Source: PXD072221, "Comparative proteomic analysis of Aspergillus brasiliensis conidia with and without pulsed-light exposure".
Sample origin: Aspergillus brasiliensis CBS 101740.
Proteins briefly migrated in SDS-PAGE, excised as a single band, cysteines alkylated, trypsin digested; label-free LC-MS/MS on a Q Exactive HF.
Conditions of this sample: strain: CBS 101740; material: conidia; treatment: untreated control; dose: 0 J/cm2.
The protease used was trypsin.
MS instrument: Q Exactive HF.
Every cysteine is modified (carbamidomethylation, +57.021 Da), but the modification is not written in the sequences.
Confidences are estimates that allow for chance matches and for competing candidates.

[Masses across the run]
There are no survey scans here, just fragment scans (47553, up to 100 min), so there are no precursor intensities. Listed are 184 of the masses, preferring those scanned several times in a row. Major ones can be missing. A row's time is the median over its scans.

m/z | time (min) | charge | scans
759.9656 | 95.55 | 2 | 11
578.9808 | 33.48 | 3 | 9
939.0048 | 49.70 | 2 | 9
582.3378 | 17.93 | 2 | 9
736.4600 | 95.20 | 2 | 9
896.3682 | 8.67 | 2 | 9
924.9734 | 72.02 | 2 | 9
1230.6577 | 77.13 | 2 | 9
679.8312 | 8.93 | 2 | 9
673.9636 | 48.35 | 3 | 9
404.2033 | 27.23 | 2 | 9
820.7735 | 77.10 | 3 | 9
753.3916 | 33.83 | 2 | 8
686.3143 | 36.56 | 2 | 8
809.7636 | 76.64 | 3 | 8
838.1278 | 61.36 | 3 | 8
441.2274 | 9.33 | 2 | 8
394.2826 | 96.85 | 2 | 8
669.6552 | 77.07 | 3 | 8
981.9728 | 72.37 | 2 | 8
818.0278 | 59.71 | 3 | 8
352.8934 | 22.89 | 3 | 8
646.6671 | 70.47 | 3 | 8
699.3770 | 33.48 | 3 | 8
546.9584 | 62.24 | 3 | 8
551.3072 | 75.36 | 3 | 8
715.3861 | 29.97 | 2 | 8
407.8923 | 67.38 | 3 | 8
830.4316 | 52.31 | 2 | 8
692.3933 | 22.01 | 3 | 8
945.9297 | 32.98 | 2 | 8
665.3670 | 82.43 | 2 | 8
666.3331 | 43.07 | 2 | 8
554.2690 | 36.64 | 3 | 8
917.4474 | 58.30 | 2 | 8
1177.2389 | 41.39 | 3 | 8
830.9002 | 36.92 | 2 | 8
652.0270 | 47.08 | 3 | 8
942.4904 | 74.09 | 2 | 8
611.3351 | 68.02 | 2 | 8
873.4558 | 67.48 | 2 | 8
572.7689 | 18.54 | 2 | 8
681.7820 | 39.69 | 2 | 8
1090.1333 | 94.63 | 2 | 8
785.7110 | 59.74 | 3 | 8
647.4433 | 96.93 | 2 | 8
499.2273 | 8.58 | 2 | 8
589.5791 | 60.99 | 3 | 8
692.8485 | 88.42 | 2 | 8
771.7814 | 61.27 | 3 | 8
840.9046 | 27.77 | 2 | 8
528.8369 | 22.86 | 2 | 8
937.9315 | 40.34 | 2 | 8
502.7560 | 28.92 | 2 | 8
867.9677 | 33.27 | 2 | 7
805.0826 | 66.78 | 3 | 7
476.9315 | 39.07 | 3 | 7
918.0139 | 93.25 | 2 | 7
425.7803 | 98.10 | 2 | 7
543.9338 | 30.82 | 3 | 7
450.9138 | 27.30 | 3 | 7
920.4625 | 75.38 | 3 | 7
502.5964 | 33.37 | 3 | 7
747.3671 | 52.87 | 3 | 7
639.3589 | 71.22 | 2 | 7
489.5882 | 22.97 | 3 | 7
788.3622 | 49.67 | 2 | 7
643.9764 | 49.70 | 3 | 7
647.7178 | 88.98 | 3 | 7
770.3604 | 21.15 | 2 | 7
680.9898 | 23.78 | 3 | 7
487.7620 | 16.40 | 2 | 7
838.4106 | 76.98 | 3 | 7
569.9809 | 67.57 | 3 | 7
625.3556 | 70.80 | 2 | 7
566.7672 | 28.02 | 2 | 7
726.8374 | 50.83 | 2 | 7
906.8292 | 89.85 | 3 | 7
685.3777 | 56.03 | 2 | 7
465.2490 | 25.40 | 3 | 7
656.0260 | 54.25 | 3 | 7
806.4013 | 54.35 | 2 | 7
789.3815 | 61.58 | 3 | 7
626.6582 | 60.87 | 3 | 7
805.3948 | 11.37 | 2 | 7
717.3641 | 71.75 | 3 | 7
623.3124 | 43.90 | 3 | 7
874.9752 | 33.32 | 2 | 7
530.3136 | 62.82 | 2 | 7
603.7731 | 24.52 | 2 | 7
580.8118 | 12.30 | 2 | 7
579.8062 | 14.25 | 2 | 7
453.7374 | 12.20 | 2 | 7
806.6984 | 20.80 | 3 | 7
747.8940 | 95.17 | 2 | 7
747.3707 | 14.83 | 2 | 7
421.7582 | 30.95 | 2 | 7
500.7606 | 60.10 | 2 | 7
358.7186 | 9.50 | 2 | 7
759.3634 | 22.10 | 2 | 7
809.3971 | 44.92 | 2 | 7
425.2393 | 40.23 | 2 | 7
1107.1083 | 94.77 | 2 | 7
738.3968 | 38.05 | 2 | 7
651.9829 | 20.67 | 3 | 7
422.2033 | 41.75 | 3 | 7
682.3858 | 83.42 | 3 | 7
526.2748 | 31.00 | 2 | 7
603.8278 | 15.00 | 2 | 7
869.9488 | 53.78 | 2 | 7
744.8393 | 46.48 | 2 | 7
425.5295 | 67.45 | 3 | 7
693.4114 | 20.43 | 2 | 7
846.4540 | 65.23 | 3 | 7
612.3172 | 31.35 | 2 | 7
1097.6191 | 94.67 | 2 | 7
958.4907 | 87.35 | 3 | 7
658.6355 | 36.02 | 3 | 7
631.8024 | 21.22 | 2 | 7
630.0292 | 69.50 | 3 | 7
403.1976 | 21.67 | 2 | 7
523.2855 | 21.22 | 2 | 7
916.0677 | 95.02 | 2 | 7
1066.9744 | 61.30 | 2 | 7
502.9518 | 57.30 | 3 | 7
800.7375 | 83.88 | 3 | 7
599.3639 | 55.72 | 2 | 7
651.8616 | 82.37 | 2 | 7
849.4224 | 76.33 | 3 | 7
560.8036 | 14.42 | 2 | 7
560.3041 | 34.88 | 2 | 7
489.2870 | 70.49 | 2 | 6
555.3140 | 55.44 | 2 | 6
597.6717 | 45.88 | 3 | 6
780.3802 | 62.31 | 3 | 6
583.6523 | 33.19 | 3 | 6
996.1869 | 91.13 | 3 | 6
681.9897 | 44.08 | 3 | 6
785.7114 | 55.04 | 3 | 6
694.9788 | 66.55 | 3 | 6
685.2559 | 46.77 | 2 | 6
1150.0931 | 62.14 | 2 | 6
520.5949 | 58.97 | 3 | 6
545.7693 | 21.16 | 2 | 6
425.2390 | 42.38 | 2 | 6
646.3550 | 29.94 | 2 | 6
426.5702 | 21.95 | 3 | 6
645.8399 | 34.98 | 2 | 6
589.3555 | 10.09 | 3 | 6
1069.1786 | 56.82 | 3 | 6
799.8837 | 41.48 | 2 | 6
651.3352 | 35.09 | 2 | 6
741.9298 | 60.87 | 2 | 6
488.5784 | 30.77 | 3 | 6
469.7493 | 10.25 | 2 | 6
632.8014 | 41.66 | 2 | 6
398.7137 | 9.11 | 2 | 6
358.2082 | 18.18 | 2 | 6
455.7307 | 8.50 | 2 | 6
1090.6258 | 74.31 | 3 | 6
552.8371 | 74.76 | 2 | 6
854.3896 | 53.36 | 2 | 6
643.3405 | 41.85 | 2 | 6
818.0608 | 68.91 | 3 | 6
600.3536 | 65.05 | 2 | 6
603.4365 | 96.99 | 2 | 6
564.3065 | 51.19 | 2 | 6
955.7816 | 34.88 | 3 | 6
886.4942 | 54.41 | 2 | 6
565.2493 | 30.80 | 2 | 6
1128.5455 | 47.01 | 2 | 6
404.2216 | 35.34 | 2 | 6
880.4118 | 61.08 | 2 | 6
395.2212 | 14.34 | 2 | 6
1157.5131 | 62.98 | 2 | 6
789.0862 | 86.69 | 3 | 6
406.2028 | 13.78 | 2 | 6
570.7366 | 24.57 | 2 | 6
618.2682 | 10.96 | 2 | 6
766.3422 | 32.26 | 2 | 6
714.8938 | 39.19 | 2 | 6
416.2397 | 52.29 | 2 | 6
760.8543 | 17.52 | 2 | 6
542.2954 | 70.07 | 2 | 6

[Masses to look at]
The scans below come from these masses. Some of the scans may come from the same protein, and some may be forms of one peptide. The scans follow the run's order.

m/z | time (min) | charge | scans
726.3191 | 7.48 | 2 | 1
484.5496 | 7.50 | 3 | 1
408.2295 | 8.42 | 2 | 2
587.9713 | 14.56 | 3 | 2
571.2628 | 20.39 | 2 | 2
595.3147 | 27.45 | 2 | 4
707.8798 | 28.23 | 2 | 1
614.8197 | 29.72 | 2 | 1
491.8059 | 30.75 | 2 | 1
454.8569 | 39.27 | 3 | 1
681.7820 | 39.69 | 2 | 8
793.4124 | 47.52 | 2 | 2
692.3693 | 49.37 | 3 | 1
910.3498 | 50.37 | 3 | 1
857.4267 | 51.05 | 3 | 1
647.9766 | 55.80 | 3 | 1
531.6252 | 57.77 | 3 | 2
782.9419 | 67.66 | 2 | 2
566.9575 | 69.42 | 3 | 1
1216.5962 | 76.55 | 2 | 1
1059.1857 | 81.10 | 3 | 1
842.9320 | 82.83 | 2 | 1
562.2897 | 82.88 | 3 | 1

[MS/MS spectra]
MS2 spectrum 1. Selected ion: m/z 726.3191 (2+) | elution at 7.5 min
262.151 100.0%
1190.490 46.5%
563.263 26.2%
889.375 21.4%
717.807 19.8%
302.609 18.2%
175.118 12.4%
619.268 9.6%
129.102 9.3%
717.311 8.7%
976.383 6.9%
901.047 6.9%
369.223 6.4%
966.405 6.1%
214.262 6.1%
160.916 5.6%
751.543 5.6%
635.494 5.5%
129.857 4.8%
Peptide call: VDRDCKDWDSR
How sure: 99%
Protein: Uncharacterized protein (ASPBRDRAFT_78115, A0A1L9U876)
Fragment ions: 262.151: y2 | 1190.490: b9 | 563.263: y4 | 889.375: b7 | 717.807: precursor-17(2+) | 175.118: y1 | 619.268: y9(2+) | 717.311: precursor-18(2+) | 966.405: y7

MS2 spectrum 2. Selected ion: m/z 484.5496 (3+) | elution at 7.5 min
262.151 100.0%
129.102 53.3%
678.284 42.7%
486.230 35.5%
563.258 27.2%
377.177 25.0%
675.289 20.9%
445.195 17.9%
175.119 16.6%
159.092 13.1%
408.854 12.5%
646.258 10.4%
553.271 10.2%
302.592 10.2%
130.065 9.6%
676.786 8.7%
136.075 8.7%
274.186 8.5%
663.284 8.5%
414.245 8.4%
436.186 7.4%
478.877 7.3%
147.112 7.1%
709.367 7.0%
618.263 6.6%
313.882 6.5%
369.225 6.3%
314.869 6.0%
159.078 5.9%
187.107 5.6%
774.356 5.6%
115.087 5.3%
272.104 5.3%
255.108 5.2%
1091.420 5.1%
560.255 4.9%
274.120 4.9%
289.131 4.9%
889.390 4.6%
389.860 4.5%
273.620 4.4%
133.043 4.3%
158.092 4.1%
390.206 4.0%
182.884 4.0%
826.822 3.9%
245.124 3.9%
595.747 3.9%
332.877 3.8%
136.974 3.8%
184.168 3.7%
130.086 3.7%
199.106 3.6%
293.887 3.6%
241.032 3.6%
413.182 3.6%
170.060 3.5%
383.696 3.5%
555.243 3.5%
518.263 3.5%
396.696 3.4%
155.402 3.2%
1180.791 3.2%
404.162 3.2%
Same neutral mass as scan 1, in a different charge state and at about the same time. Shared peaks include scan 1's b7, y1, y2 and y4.
Peptide call: VDRDCKDWDSR
How sure: 99%
Protein: Uncharacterized protein (ASPBRDRAFT_78115, A0A1L9U876)
Fragment ions: 262.151: y2 | 678.284: y5 | 486.230: b4 | 563.258: y4 | 377.177: y3 | 445.195: b7(2+) | 175.119: y1 | 159.092: imm(W) | 646.258: b5 | 676.786: y10(2+) | 436.186: b7-18(2+) | 478.877: precursor-17(3+) | 618.263: a5 | 187.107: a2 | 774.356: b6 | 289.131: internal CK | 889.390: b7 | 273.620: y4-17(2+) | 133.043: imm(C(cam)) | 158.092: y1-17 | 245.124: y2-17 | 595.747: b9(2+) | 413.182: y9(3+) | 404.162: internal DCK

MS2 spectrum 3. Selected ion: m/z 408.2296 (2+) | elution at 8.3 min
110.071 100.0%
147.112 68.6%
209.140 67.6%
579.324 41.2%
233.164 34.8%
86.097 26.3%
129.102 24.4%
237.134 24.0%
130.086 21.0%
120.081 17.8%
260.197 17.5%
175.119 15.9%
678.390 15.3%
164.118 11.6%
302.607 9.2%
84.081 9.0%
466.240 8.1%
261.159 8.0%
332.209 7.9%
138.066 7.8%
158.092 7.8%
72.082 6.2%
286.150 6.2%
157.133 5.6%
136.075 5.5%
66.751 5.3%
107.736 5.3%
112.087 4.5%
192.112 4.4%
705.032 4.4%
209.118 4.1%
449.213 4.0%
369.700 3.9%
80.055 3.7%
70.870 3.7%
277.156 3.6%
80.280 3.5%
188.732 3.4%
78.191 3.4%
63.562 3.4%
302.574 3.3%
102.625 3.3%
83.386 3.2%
Peptide call: HVLYAGR
How sure: 95%
Protein: 2-oxoglutarate dehydrogenase, mitochondrial (ASPBRDRAFT_43970, A0A1L9UH99)
Fragment ions: 110.071: imm(H) | 209.140: a2 | 579.324: y5 | 86.097: imm(L/I) | 237.134: b2 | 175.119: y1 | 678.390: y6 | 466.240: y4 | 332.209: b3-18 | 158.092: y1-17 | 72.082: imm(V) | 286.150: y3-17 | 136.075: imm(Y) | 112.087: imm(R-17) | 449.213: y4-17 | 277.156: internal LY

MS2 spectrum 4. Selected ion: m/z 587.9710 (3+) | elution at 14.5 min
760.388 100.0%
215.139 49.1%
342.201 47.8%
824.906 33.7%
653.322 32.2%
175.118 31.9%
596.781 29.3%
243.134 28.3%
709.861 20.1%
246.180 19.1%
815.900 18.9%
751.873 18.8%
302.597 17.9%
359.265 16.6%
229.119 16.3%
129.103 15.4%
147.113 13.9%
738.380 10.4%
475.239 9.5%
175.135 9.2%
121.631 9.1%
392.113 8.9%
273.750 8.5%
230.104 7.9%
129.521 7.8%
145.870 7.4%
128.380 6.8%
Peptide call: IETLLNETEHHNRR
How sure: 99%
Protein: 2-oxoglutarate dehydrogenase, mitochondrial (ASPBRDRAFT_43970, A0A1L9UH99)
Fragment ions: 760.388: y12(2+) | 215.139: a2 | 824.906: y13(2+) | 653.322: y10(2+) | 175.118: y1 | 596.781: y9(2+) | 243.134: b2 | 709.861: y11(2+) | 815.900: y13-18(2+) | 751.873: y12-17(2+) | 475.239: y7(2+)

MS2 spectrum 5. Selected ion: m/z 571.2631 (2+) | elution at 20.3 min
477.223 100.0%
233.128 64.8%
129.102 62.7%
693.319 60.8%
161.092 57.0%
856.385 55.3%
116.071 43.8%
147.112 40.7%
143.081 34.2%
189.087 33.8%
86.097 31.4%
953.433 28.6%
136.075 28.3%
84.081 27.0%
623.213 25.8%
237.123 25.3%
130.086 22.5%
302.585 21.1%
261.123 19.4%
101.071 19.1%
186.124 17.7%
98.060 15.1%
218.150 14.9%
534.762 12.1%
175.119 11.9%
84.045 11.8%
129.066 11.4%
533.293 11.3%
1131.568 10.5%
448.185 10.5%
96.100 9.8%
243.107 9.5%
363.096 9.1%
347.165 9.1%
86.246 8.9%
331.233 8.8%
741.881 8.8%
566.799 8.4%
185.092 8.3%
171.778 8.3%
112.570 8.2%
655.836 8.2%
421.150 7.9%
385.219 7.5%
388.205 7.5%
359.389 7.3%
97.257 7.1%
Peptide call: STPYCSDIAK
How sure: 99%
Protein: 2-oxoglutarate dehydrogenase, mitochondrial (ASPBRDRAFT_43970, A0A1L9UH99)
Fragment ions: 477.223: y8(2+) | 233.128: internal PY-28 | 129.102: y1-18 | 693.319: y6 | 161.092: a2 | 856.385: y7 | 147.112: y1 | 189.087: b2 | 86.097: imm(L/I) | 953.433: y8 | 136.075: imm(Y) | 84.081: imm(K-17) | 623.213: internal PYCSD | 130.086: y1-17 | 261.123: internal PY | 218.150: y2 | 533.293: y5 | 363.096: internal CSD | 347.165: y6(2+) | 331.233: y3

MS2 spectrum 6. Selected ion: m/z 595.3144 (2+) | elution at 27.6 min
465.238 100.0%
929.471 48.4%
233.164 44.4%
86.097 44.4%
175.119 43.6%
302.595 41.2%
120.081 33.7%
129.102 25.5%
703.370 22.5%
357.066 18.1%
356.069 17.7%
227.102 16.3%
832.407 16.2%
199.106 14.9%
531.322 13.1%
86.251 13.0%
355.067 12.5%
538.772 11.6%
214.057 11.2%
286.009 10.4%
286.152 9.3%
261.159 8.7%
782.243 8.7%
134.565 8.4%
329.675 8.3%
Peptide call: IFPEGDKLDR
How sure: 99%
Protein: 2-oxoglutarate dehydrogenase, mitochondrial (ASPBRDRAFT_43970, A0A1L9UH99)
Fragment ions: 465.238: y8(2+) | 929.471: y8 | 233.164: a2 | 86.097: imm(L/I) | 175.119: y1 | 120.081: imm(F) | 703.370: y6 | 227.102: internal PE | 832.407: y7 | 199.106: internal PE-28 | 531.322: y4 | 538.772: y9(2+) | 261.159: b2

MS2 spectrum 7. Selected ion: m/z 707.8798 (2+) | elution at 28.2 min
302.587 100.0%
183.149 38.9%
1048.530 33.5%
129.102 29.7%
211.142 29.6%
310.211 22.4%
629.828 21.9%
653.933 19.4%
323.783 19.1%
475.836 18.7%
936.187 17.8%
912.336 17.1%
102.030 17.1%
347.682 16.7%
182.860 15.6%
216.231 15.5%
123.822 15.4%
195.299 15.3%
Peptide call: unassigned

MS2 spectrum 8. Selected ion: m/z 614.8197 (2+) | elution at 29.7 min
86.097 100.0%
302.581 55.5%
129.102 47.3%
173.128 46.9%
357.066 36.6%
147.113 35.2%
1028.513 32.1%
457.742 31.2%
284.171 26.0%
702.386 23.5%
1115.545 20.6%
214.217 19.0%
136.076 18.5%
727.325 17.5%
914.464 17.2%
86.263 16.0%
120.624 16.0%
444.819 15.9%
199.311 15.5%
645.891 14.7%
Peptide call: ISGGPDGFTLHK
How sure: 99%
Protein: 2-oxoglutarate dehydrogenase, mitochondrial (ASPBRDRAFT_43970, A0A1L9UH99)
Fragment ions: 86.097: imm(L/I) | 129.102: y1-18 | 173.128: a2 | 147.113: y1 | 1028.513: y10 | 457.742: y8(2+) | 284.171: y2 | 702.386: y6 | 1115.545: y11 | 914.464: y8

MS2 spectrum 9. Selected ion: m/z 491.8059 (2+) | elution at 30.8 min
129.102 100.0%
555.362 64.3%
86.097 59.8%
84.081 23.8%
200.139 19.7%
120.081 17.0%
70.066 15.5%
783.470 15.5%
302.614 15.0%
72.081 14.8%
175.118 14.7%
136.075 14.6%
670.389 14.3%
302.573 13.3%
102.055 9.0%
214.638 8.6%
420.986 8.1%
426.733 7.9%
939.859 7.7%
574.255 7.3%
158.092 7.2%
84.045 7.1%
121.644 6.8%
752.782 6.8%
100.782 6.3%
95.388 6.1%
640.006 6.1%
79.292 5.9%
Peptide call: AKIDPLGIR
How sure: 99%
Protein: 2-oxoglutarate dehydrogenase, mitochondrial (ASPBRDRAFT_43970, A0A1L9UH99)
Fragment ions: 555.362: y5 | 86.097: imm(L/I) | 84.081: imm(K-17) | 200.139: b2 | 70.066: imm(P) | 783.470: y7 | 175.118: y1 | 670.389: y6 | 158.092: y1-17

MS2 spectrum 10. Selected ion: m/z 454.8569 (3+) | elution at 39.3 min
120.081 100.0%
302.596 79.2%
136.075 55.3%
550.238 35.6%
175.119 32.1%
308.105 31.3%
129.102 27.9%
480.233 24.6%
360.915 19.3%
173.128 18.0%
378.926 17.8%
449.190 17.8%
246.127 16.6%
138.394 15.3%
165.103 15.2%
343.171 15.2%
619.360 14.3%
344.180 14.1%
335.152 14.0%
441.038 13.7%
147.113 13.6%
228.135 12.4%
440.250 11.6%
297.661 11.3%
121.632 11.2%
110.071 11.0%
Peptide call: FCINYDTNCR
How sure: 99%
Protein: Uncharacterized protein (ASPBRDRAFT_78115, A0A1L9U876)
Fragment ions: 120.081: imm(F) | 136.075: imm(Y) | 550.238: y4 | 175.119: y1 | 308.105: b2 | 449.190: y3 | 335.152: y2 | 228.135: internal IN

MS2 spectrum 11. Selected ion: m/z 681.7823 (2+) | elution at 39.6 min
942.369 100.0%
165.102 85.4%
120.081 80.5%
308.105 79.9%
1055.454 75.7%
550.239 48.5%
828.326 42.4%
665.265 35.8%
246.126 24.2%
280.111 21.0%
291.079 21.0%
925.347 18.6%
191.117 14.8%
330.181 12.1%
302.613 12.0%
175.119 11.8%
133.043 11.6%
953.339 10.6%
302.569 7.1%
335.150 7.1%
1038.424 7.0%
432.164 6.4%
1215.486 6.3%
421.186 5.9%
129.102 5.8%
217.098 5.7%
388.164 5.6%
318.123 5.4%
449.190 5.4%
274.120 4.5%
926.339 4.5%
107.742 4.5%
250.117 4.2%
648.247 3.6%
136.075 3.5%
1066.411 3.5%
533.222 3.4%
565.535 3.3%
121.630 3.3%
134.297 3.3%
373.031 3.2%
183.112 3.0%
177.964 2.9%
The same neutral mass as scan 10, in a different charge state and at about the same time. Recurring here: scan 10's b2, y1, y2, y3 and y4.
Peptide call: FCINYDTNCR
How sure: 99%
Protein: Uncharacterized protein (ASPBRDRAFT_78115, A0A1L9U876)
Fragment ions: 942.369: y7 | 120.081: imm(F) | 308.105: b2 | 1055.454: y8 | 550.239: y4 | 828.326: y6 | 665.265: y5 | 246.126: internal CI-28 | 280.111: a2 | 925.347: y7-17 | 175.119: y1 | 133.043: imm(C(cam)) | 335.150: y2 | 1038.424: y8-17 | 432.164: y3-17 | 1215.486: y9 | 421.186: b3 | 388.164: internal CIN | 318.123: y2-17 | 449.190: y3 | 274.120: internal CI | 136.075: imm(Y)

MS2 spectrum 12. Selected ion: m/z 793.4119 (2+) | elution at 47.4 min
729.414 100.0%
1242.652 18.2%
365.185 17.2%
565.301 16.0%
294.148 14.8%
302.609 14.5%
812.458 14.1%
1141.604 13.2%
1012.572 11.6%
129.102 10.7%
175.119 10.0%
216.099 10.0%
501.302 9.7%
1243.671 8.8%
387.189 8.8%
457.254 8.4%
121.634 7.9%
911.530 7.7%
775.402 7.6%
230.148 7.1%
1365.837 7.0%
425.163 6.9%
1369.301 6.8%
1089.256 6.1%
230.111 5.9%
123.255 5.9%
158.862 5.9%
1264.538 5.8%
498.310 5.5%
Peptide call: SQQTETVELLNPAR
How sure: 99%
Protein: Hsp90 chaperone protein kinase-targeting subunit (ASPBRDRAFT_127201, A0A1L9UGQ1)
Fragment ions: 1242.652: y11 | 812.458: y7 | 1141.604: y10 | 1012.572: y9 | 175.119: y1 | 216.099: b2 | 457.254: y4 | 911.530: y8

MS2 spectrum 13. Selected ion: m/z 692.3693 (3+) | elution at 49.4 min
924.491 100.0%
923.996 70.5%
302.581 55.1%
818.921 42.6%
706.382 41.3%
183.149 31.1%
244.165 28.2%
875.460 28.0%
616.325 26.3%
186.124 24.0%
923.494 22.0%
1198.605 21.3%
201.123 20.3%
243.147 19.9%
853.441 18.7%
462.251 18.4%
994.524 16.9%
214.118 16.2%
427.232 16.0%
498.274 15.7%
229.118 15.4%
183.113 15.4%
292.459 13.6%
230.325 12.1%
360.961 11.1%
Peptide call: IDPLGIRGEAEAFGYNKPK
How sure: 90%
Protein: 2-oxoglutarate dehydrogenase, mitochondrial (ASPBRDRAFT_43970, A0A1L9UH99)
Fragment ions: 924.491: y8 | 923.996: y17(2+) | 818.921: y15(2+) | 706.382: y6 | 244.165: y2 | 875.460: y16(2+) | 616.325: y17(3+) | 201.123: a2 | 853.441: y7 | 427.232: y7(2+) | 229.118: b2

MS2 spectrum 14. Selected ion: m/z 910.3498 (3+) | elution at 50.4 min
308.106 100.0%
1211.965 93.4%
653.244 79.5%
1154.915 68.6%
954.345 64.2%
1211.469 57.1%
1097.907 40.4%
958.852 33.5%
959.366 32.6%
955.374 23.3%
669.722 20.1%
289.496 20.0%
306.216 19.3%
Peptide call: FCINYDTNCRNW(ox)DWDACSCR
How sure: 35%
Alternatives: something unlisted (prob. 65%)
Protein: Uncharacterized protein (ASPBRDRAFT_78115, A0A1L9U876), if the peptide is right
Fragment ions: 308.106: b2 | 1211.965: y18(2+) 13C | 653.244: y5 | 1154.915: y17(2+) | 954.345: y7 | 1211.469: y18(2+) | 1097.907: y16(2+) | 958.852: y14(2+)

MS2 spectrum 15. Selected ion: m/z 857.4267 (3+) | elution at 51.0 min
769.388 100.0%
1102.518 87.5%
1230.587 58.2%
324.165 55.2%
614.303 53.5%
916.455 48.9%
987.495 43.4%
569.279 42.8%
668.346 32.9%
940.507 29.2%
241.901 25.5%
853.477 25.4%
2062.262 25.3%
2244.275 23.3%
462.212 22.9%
Peptide call: SVHLKEEQEFLQDAFTVHQER
How sure: 90%
Protein: 2-oxoglutarate dehydrogenase, mitochondrial (ASPBRDRAFT_43970, A0A1L9UH99)
Fragment ions: 769.388: y6 | 1102.518: y9 | 1230.587: y10 | 324.165: b3 | 614.303: b10(2+) | 916.455: y7 | 987.495: y8 | 569.279: y4 | 668.346: y5

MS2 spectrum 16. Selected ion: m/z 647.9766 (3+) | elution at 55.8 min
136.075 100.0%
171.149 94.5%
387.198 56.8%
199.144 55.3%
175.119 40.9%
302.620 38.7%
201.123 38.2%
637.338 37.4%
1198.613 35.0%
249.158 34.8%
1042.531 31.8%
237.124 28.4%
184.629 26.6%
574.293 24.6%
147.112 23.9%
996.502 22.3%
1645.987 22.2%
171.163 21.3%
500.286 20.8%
Peptide call: IYCGSYGVEYIHIPDR
How sure: 90%
Protein: 2-oxoglutarate dehydrogenase, mitochondrial (ASPBRDRAFT_43970, A0A1L9UH99)
Fragment ions: 136.075: imm(Y) | 387.198: y3 | 175.119: y1 | 637.338: y5 | 1198.613: y10 | 249.158: a2 | 1042.531: y8 | 500.286: y4

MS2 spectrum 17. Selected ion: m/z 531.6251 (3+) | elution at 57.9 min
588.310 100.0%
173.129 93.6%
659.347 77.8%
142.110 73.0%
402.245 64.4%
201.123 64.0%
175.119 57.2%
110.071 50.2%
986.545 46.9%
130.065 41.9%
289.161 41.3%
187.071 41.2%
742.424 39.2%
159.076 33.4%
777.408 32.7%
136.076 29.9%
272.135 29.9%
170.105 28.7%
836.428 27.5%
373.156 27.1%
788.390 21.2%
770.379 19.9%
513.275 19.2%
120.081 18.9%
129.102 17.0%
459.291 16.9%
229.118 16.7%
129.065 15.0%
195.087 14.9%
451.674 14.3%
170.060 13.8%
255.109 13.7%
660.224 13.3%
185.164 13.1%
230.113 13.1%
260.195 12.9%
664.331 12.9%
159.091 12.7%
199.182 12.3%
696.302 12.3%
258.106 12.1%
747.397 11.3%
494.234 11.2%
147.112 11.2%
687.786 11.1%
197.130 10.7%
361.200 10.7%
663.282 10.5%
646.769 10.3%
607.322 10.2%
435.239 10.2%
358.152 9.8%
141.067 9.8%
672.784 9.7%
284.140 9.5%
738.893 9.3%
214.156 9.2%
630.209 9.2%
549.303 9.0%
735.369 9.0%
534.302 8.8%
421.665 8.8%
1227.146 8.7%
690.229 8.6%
Peptide call: VEQLHPFPWAQLK
How sure: 99%
Protein: 2-oxoglutarate dehydrogenase, mitochondrial (ASPBRDRAFT_43970, A0A1L9UH99)
Fragment ions: 201.123: a2 | 110.071: imm(H) | 986.545: y8 | 742.424: y6 | 120.081: imm(F) | 129.102: y1-18 | 459.291: y4 | 229.118: b2 | 260.195: y2 | 159.091: imm(W) | 747.397: y12(2+) | 147.112: y1 | 607.322: b5

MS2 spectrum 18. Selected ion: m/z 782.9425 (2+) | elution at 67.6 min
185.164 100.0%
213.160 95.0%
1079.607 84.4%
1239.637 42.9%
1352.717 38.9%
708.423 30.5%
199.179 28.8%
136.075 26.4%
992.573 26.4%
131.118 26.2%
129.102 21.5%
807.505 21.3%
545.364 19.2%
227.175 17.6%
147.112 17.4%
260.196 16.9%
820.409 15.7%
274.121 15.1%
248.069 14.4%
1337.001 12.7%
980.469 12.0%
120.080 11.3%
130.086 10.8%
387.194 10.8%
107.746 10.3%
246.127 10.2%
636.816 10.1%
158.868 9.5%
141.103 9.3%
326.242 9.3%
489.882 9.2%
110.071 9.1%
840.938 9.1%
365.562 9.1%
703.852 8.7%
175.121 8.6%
Peptide call: VILCSGQVYTALLK
How sure: 99%
Protein: 2-oxoglutarate dehydrogenase, mitochondrial (ASPBRDRAFT_43970, A0A1L9UH99)
Fragment ions: 185.164: a2 | 213.160: b2 | 1079.607: y10 | 1239.637: y11 | 1352.717: y12 | 708.423: y6 | 199.179: internal IL-28 | 136.075: imm(Y) | 992.573: y9 | 129.102: y1-18 | 807.505: y7 | 545.364: y5 | 227.175: internal IL | 147.112: y1 | 260.196: y2 | 274.121: internal LC | 248.069: internal CS | 130.086: y1-17 | 246.127: internal LC-28 | 326.242: b3

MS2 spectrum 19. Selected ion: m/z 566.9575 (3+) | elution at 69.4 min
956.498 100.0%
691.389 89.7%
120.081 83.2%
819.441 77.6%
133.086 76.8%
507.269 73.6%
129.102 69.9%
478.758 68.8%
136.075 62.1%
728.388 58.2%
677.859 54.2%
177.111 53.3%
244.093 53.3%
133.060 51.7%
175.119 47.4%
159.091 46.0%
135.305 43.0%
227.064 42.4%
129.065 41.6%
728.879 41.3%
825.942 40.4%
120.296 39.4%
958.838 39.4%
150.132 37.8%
Peptide call: DQTADLVHQALGAGFR
How sure: 90%
Protein: NADP-dependent oxidoreductase domain-containing protein (ASPBRDRAFT_125221, A0A1L9UKC3)
Fragment ions: 956.498: y9 | 691.389: y7 | 120.081: imm(F) | 819.441: y8 | 507.269: y5 | 478.758: y9(2+) | 728.388: y14(2+) | 677.859: y13(2+) | 244.093: b2 | 175.119: y1 | 227.064: b2-17 | 129.065: internal GA

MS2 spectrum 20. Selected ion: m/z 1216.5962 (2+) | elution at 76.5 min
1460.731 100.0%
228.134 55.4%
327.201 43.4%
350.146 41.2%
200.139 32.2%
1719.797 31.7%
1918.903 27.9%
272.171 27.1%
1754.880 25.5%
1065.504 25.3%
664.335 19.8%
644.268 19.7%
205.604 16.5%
Peptide call: NIVWAQEEPLNAGAWSYTQPR picked at isotope +2
How sure: 80%
Alternatives: NIVWAQ(deam)EEPLNAGAWSYTQPR picked at isotope +1 (prob. 5%)
The 1 Da shift has two readings: isotope or deamidation.
Protein: 2-oxoglutarate dehydrogenase, mitochondrial (ASPBRDRAFT_43970, A0A1L9UH99)
Fragment ions, assuming the first: 1460.731: y13 | 228.134: b2 | 327.201: b3 | 200.139: a2 | 272.171: y2 | 1065.504: y9 | 664.335: y5

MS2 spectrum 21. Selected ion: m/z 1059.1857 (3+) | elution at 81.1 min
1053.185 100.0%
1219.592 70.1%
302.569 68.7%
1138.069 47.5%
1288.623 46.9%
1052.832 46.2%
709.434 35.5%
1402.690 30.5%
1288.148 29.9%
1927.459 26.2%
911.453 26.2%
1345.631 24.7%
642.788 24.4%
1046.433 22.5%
Peptide call: ELELDHYGFTERDLDEEFNLGPGILPR picked at isotope +1
How sure: 60%
Alternatives: something unlisted (prob. 40%)
Protein: 2-oxoglutarate dehydrogenase, mitochondrial (ASPBRDRAFT_43970, A0A1L9UH99), if the peptide is right
Fragment ions: 1053.185: precursor-17(3+) | 1219.592: y21(2+) | 1138.069: y20(2+) | 1052.832: precursor-18(3+) | 709.434: y7 | 1288.148: y22(2+) | 1345.631: y23(2+)

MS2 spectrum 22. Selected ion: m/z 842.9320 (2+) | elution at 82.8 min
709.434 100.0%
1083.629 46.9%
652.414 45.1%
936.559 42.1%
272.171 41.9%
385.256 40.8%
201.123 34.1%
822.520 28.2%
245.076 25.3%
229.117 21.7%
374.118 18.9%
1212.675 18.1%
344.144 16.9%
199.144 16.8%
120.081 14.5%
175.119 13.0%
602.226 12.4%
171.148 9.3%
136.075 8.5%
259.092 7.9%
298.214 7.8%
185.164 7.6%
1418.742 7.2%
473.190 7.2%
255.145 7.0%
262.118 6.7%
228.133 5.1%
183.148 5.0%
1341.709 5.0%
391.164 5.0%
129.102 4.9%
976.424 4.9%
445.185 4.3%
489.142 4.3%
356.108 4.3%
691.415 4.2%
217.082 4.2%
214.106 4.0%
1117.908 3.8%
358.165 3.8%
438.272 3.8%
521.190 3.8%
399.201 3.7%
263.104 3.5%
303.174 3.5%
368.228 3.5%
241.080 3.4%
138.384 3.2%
Peptide call: DLDEEFNLGPGILPR
How sure: 99%
Protein: 2-oxoglutarate dehydrogenase, mitochondrial (ASPBRDRAFT_43970, A0A1L9UH99)
Fragment ions: 709.434: y7 | 1083.629: y10 | 652.414: y6 | 936.559: y9 | 272.171: y2 | 385.256: y3 | 201.123: a2 | 822.520: y8 | 245.076: internal DE | 229.117: b2 | 374.118: internal DEE | 1212.675: y11 | 344.144: b3 | 120.081: imm(F) | 175.119: y1 | 602.226: b5 | 259.092: internal EE | 473.190: b4 | 255.145: y2-17 | 262.118: internal FN | 228.133: internal NL | 1341.709: y12 | 391.164: internal EFN | 976.424: b8 | 356.108: internal DEE-18 | 217.082: internal DE-28 | 521.190: internal DEEF | 368.228: y3-17 | 241.080: internal EE-18

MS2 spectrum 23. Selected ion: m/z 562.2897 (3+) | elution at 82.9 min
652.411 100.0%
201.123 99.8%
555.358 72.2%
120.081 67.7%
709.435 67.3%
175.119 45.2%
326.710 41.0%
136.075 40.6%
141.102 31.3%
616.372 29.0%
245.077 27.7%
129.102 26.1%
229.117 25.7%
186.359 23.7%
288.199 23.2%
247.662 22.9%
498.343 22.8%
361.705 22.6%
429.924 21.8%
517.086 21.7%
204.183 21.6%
The same neutral mass as scan 22, at another charge and at about the same time. Recurring here: scan 22's b2, y1, y6 and y7.
Peptide call: DLDEEFNLGPGILPR
How sure: 90%
Protein: 2-oxoglutarate dehydrogenase, mitochondrial (ASPBRDRAFT_43970, A0A1L9UH99)
Fragment ions: 652.411: y6 | 201.123: a2 | 555.358: y5 | 120.081: imm(F) | 709.435: y7 | 175.119: y1 | 326.710: y6(2+) | 245.077: internal DE | 229.117: b2 | 498.343: y4

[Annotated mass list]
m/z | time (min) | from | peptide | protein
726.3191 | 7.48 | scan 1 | VDRDCKDWDSR | Uncharacterized protein (A0A1L9U876)
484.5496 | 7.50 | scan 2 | VDRDCKDWDSR | Uncharacterized protein (A0A1L9U876)
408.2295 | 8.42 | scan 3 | HVLYAGR | 2-oxoglutarate dehydrogenase, mitochondrial (A0A1L9UH99)
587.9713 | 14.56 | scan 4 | IETLLNETEHHNRR | 2-oxoglutarate dehydrogenase, mitochondrial (A0A1L9UH99)
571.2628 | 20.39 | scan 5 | STPYCSDIAK | 2-oxoglutarate dehydrogenase, mitochondrial (A0A1L9UH99)
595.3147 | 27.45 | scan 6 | IFPEGDKLDR | 2-oxoglutarate dehydrogenase, mitochondrial (A0A1L9UH99)
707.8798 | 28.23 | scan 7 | unknown | -
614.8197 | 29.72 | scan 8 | ISGGPDGFTLHK | 2-oxoglutarate dehydrogenase, mitochondrial (A0A1L9UH99)
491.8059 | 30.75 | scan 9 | AKIDPLGIR | 2-oxoglutarate dehydrogenase, mitochondrial (A0A1L9UH99)
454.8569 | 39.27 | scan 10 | FCINYDTNCR | Uncharacterized protein (A0A1L9U876)
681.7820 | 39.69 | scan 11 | FCINYDTNCR | Uncharacterized protein (A0A1L9U876)
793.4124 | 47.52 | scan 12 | SQQTETVELLNPAR | Hsp90 chaperone protein kinase-targeting subunit (A0A1L9UGQ1)
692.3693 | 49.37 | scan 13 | IDPLGIRGEAEAFGYNKPK | 2-oxoglutarate dehydrogenase, mitochondrial (A0A1L9UH99)
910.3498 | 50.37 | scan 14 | FCINYDTNCRNW(ox)DWDACSCR (only a guess) | Uncharacterized protein (A0A1L9U876), if the peptide is right
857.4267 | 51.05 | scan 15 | SVHLKEEQEFLQDAFTVHQER | 2-oxoglutarate dehydrogenase, mitochondrial (A0A1L9UH99)
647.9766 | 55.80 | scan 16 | IYCGSYGVEYIHIPDR | 2-oxoglutarate dehydrogenase, mitochondrial (A0A1L9UH99)
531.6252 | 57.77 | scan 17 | VEQLHPFPWAQLK | 2-oxoglutarate dehydrogenase, mitochondrial (A0A1L9UH99)
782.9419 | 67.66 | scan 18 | VILCSGQVYTALLK | 2-oxoglutarate dehydrogenase, mitochondrial (A0A1L9UH99)
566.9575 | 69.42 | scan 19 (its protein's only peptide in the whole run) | DQTADLVHQALGAGFR | NADP-dependent oxidoreductase domain-containing protein (A0A1L9UKC3) (rests on one peptide)
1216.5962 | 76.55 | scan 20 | NIVWAQEEPLNAGAWSYTQPR picked at isotope +2 (uncertain) | 2-oxoglutarate dehydrogenase, mitochondrial (A0A1L9UH99)
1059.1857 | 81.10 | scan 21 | ELELDHYGFTERDLDEEFNLGPGILPR picked at isotope +1 (uncertain) | 2-oxoglutarate dehydrogenase, mitochondrial (A0A1L9UH99), if the peptide is right
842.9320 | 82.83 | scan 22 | DLDEEFNLGPGILPR | 2-oxoglutarate dehydrogenase, mitochondrial (A0A1L9UH99)
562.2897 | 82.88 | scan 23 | DLDEEFNLGPGILPR | 2-oxoglutarate dehydrogenase, mitochondrial (A0A1L9UH99)

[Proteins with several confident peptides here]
- Scans 1, 2, 10 and 11: 2 peptides of Uncharacterized protein (ASPBRDRAFT_78115, A0A1L9U876). These scans cover residues 46-56 and 230-239 of its 249 residues. Scan 14 may belong here too.
- Scans 3, 4, 5, 6, 8, 9, 13, 15, 16, 17, 18, 20, 22 and 23: 13 peptides of 2-oxoglutarate dehydrogenase, mitochondrial (ASPBRDRAFT_43970, A0A1L9UH99). These scans cover residues 171-191, 204-218, 239-254, 483-492, 647-658, 833-842, 925-938, 953-965, 976-1017 and 1029-1049 of its 1053 residues. Scan 21 may belong here too.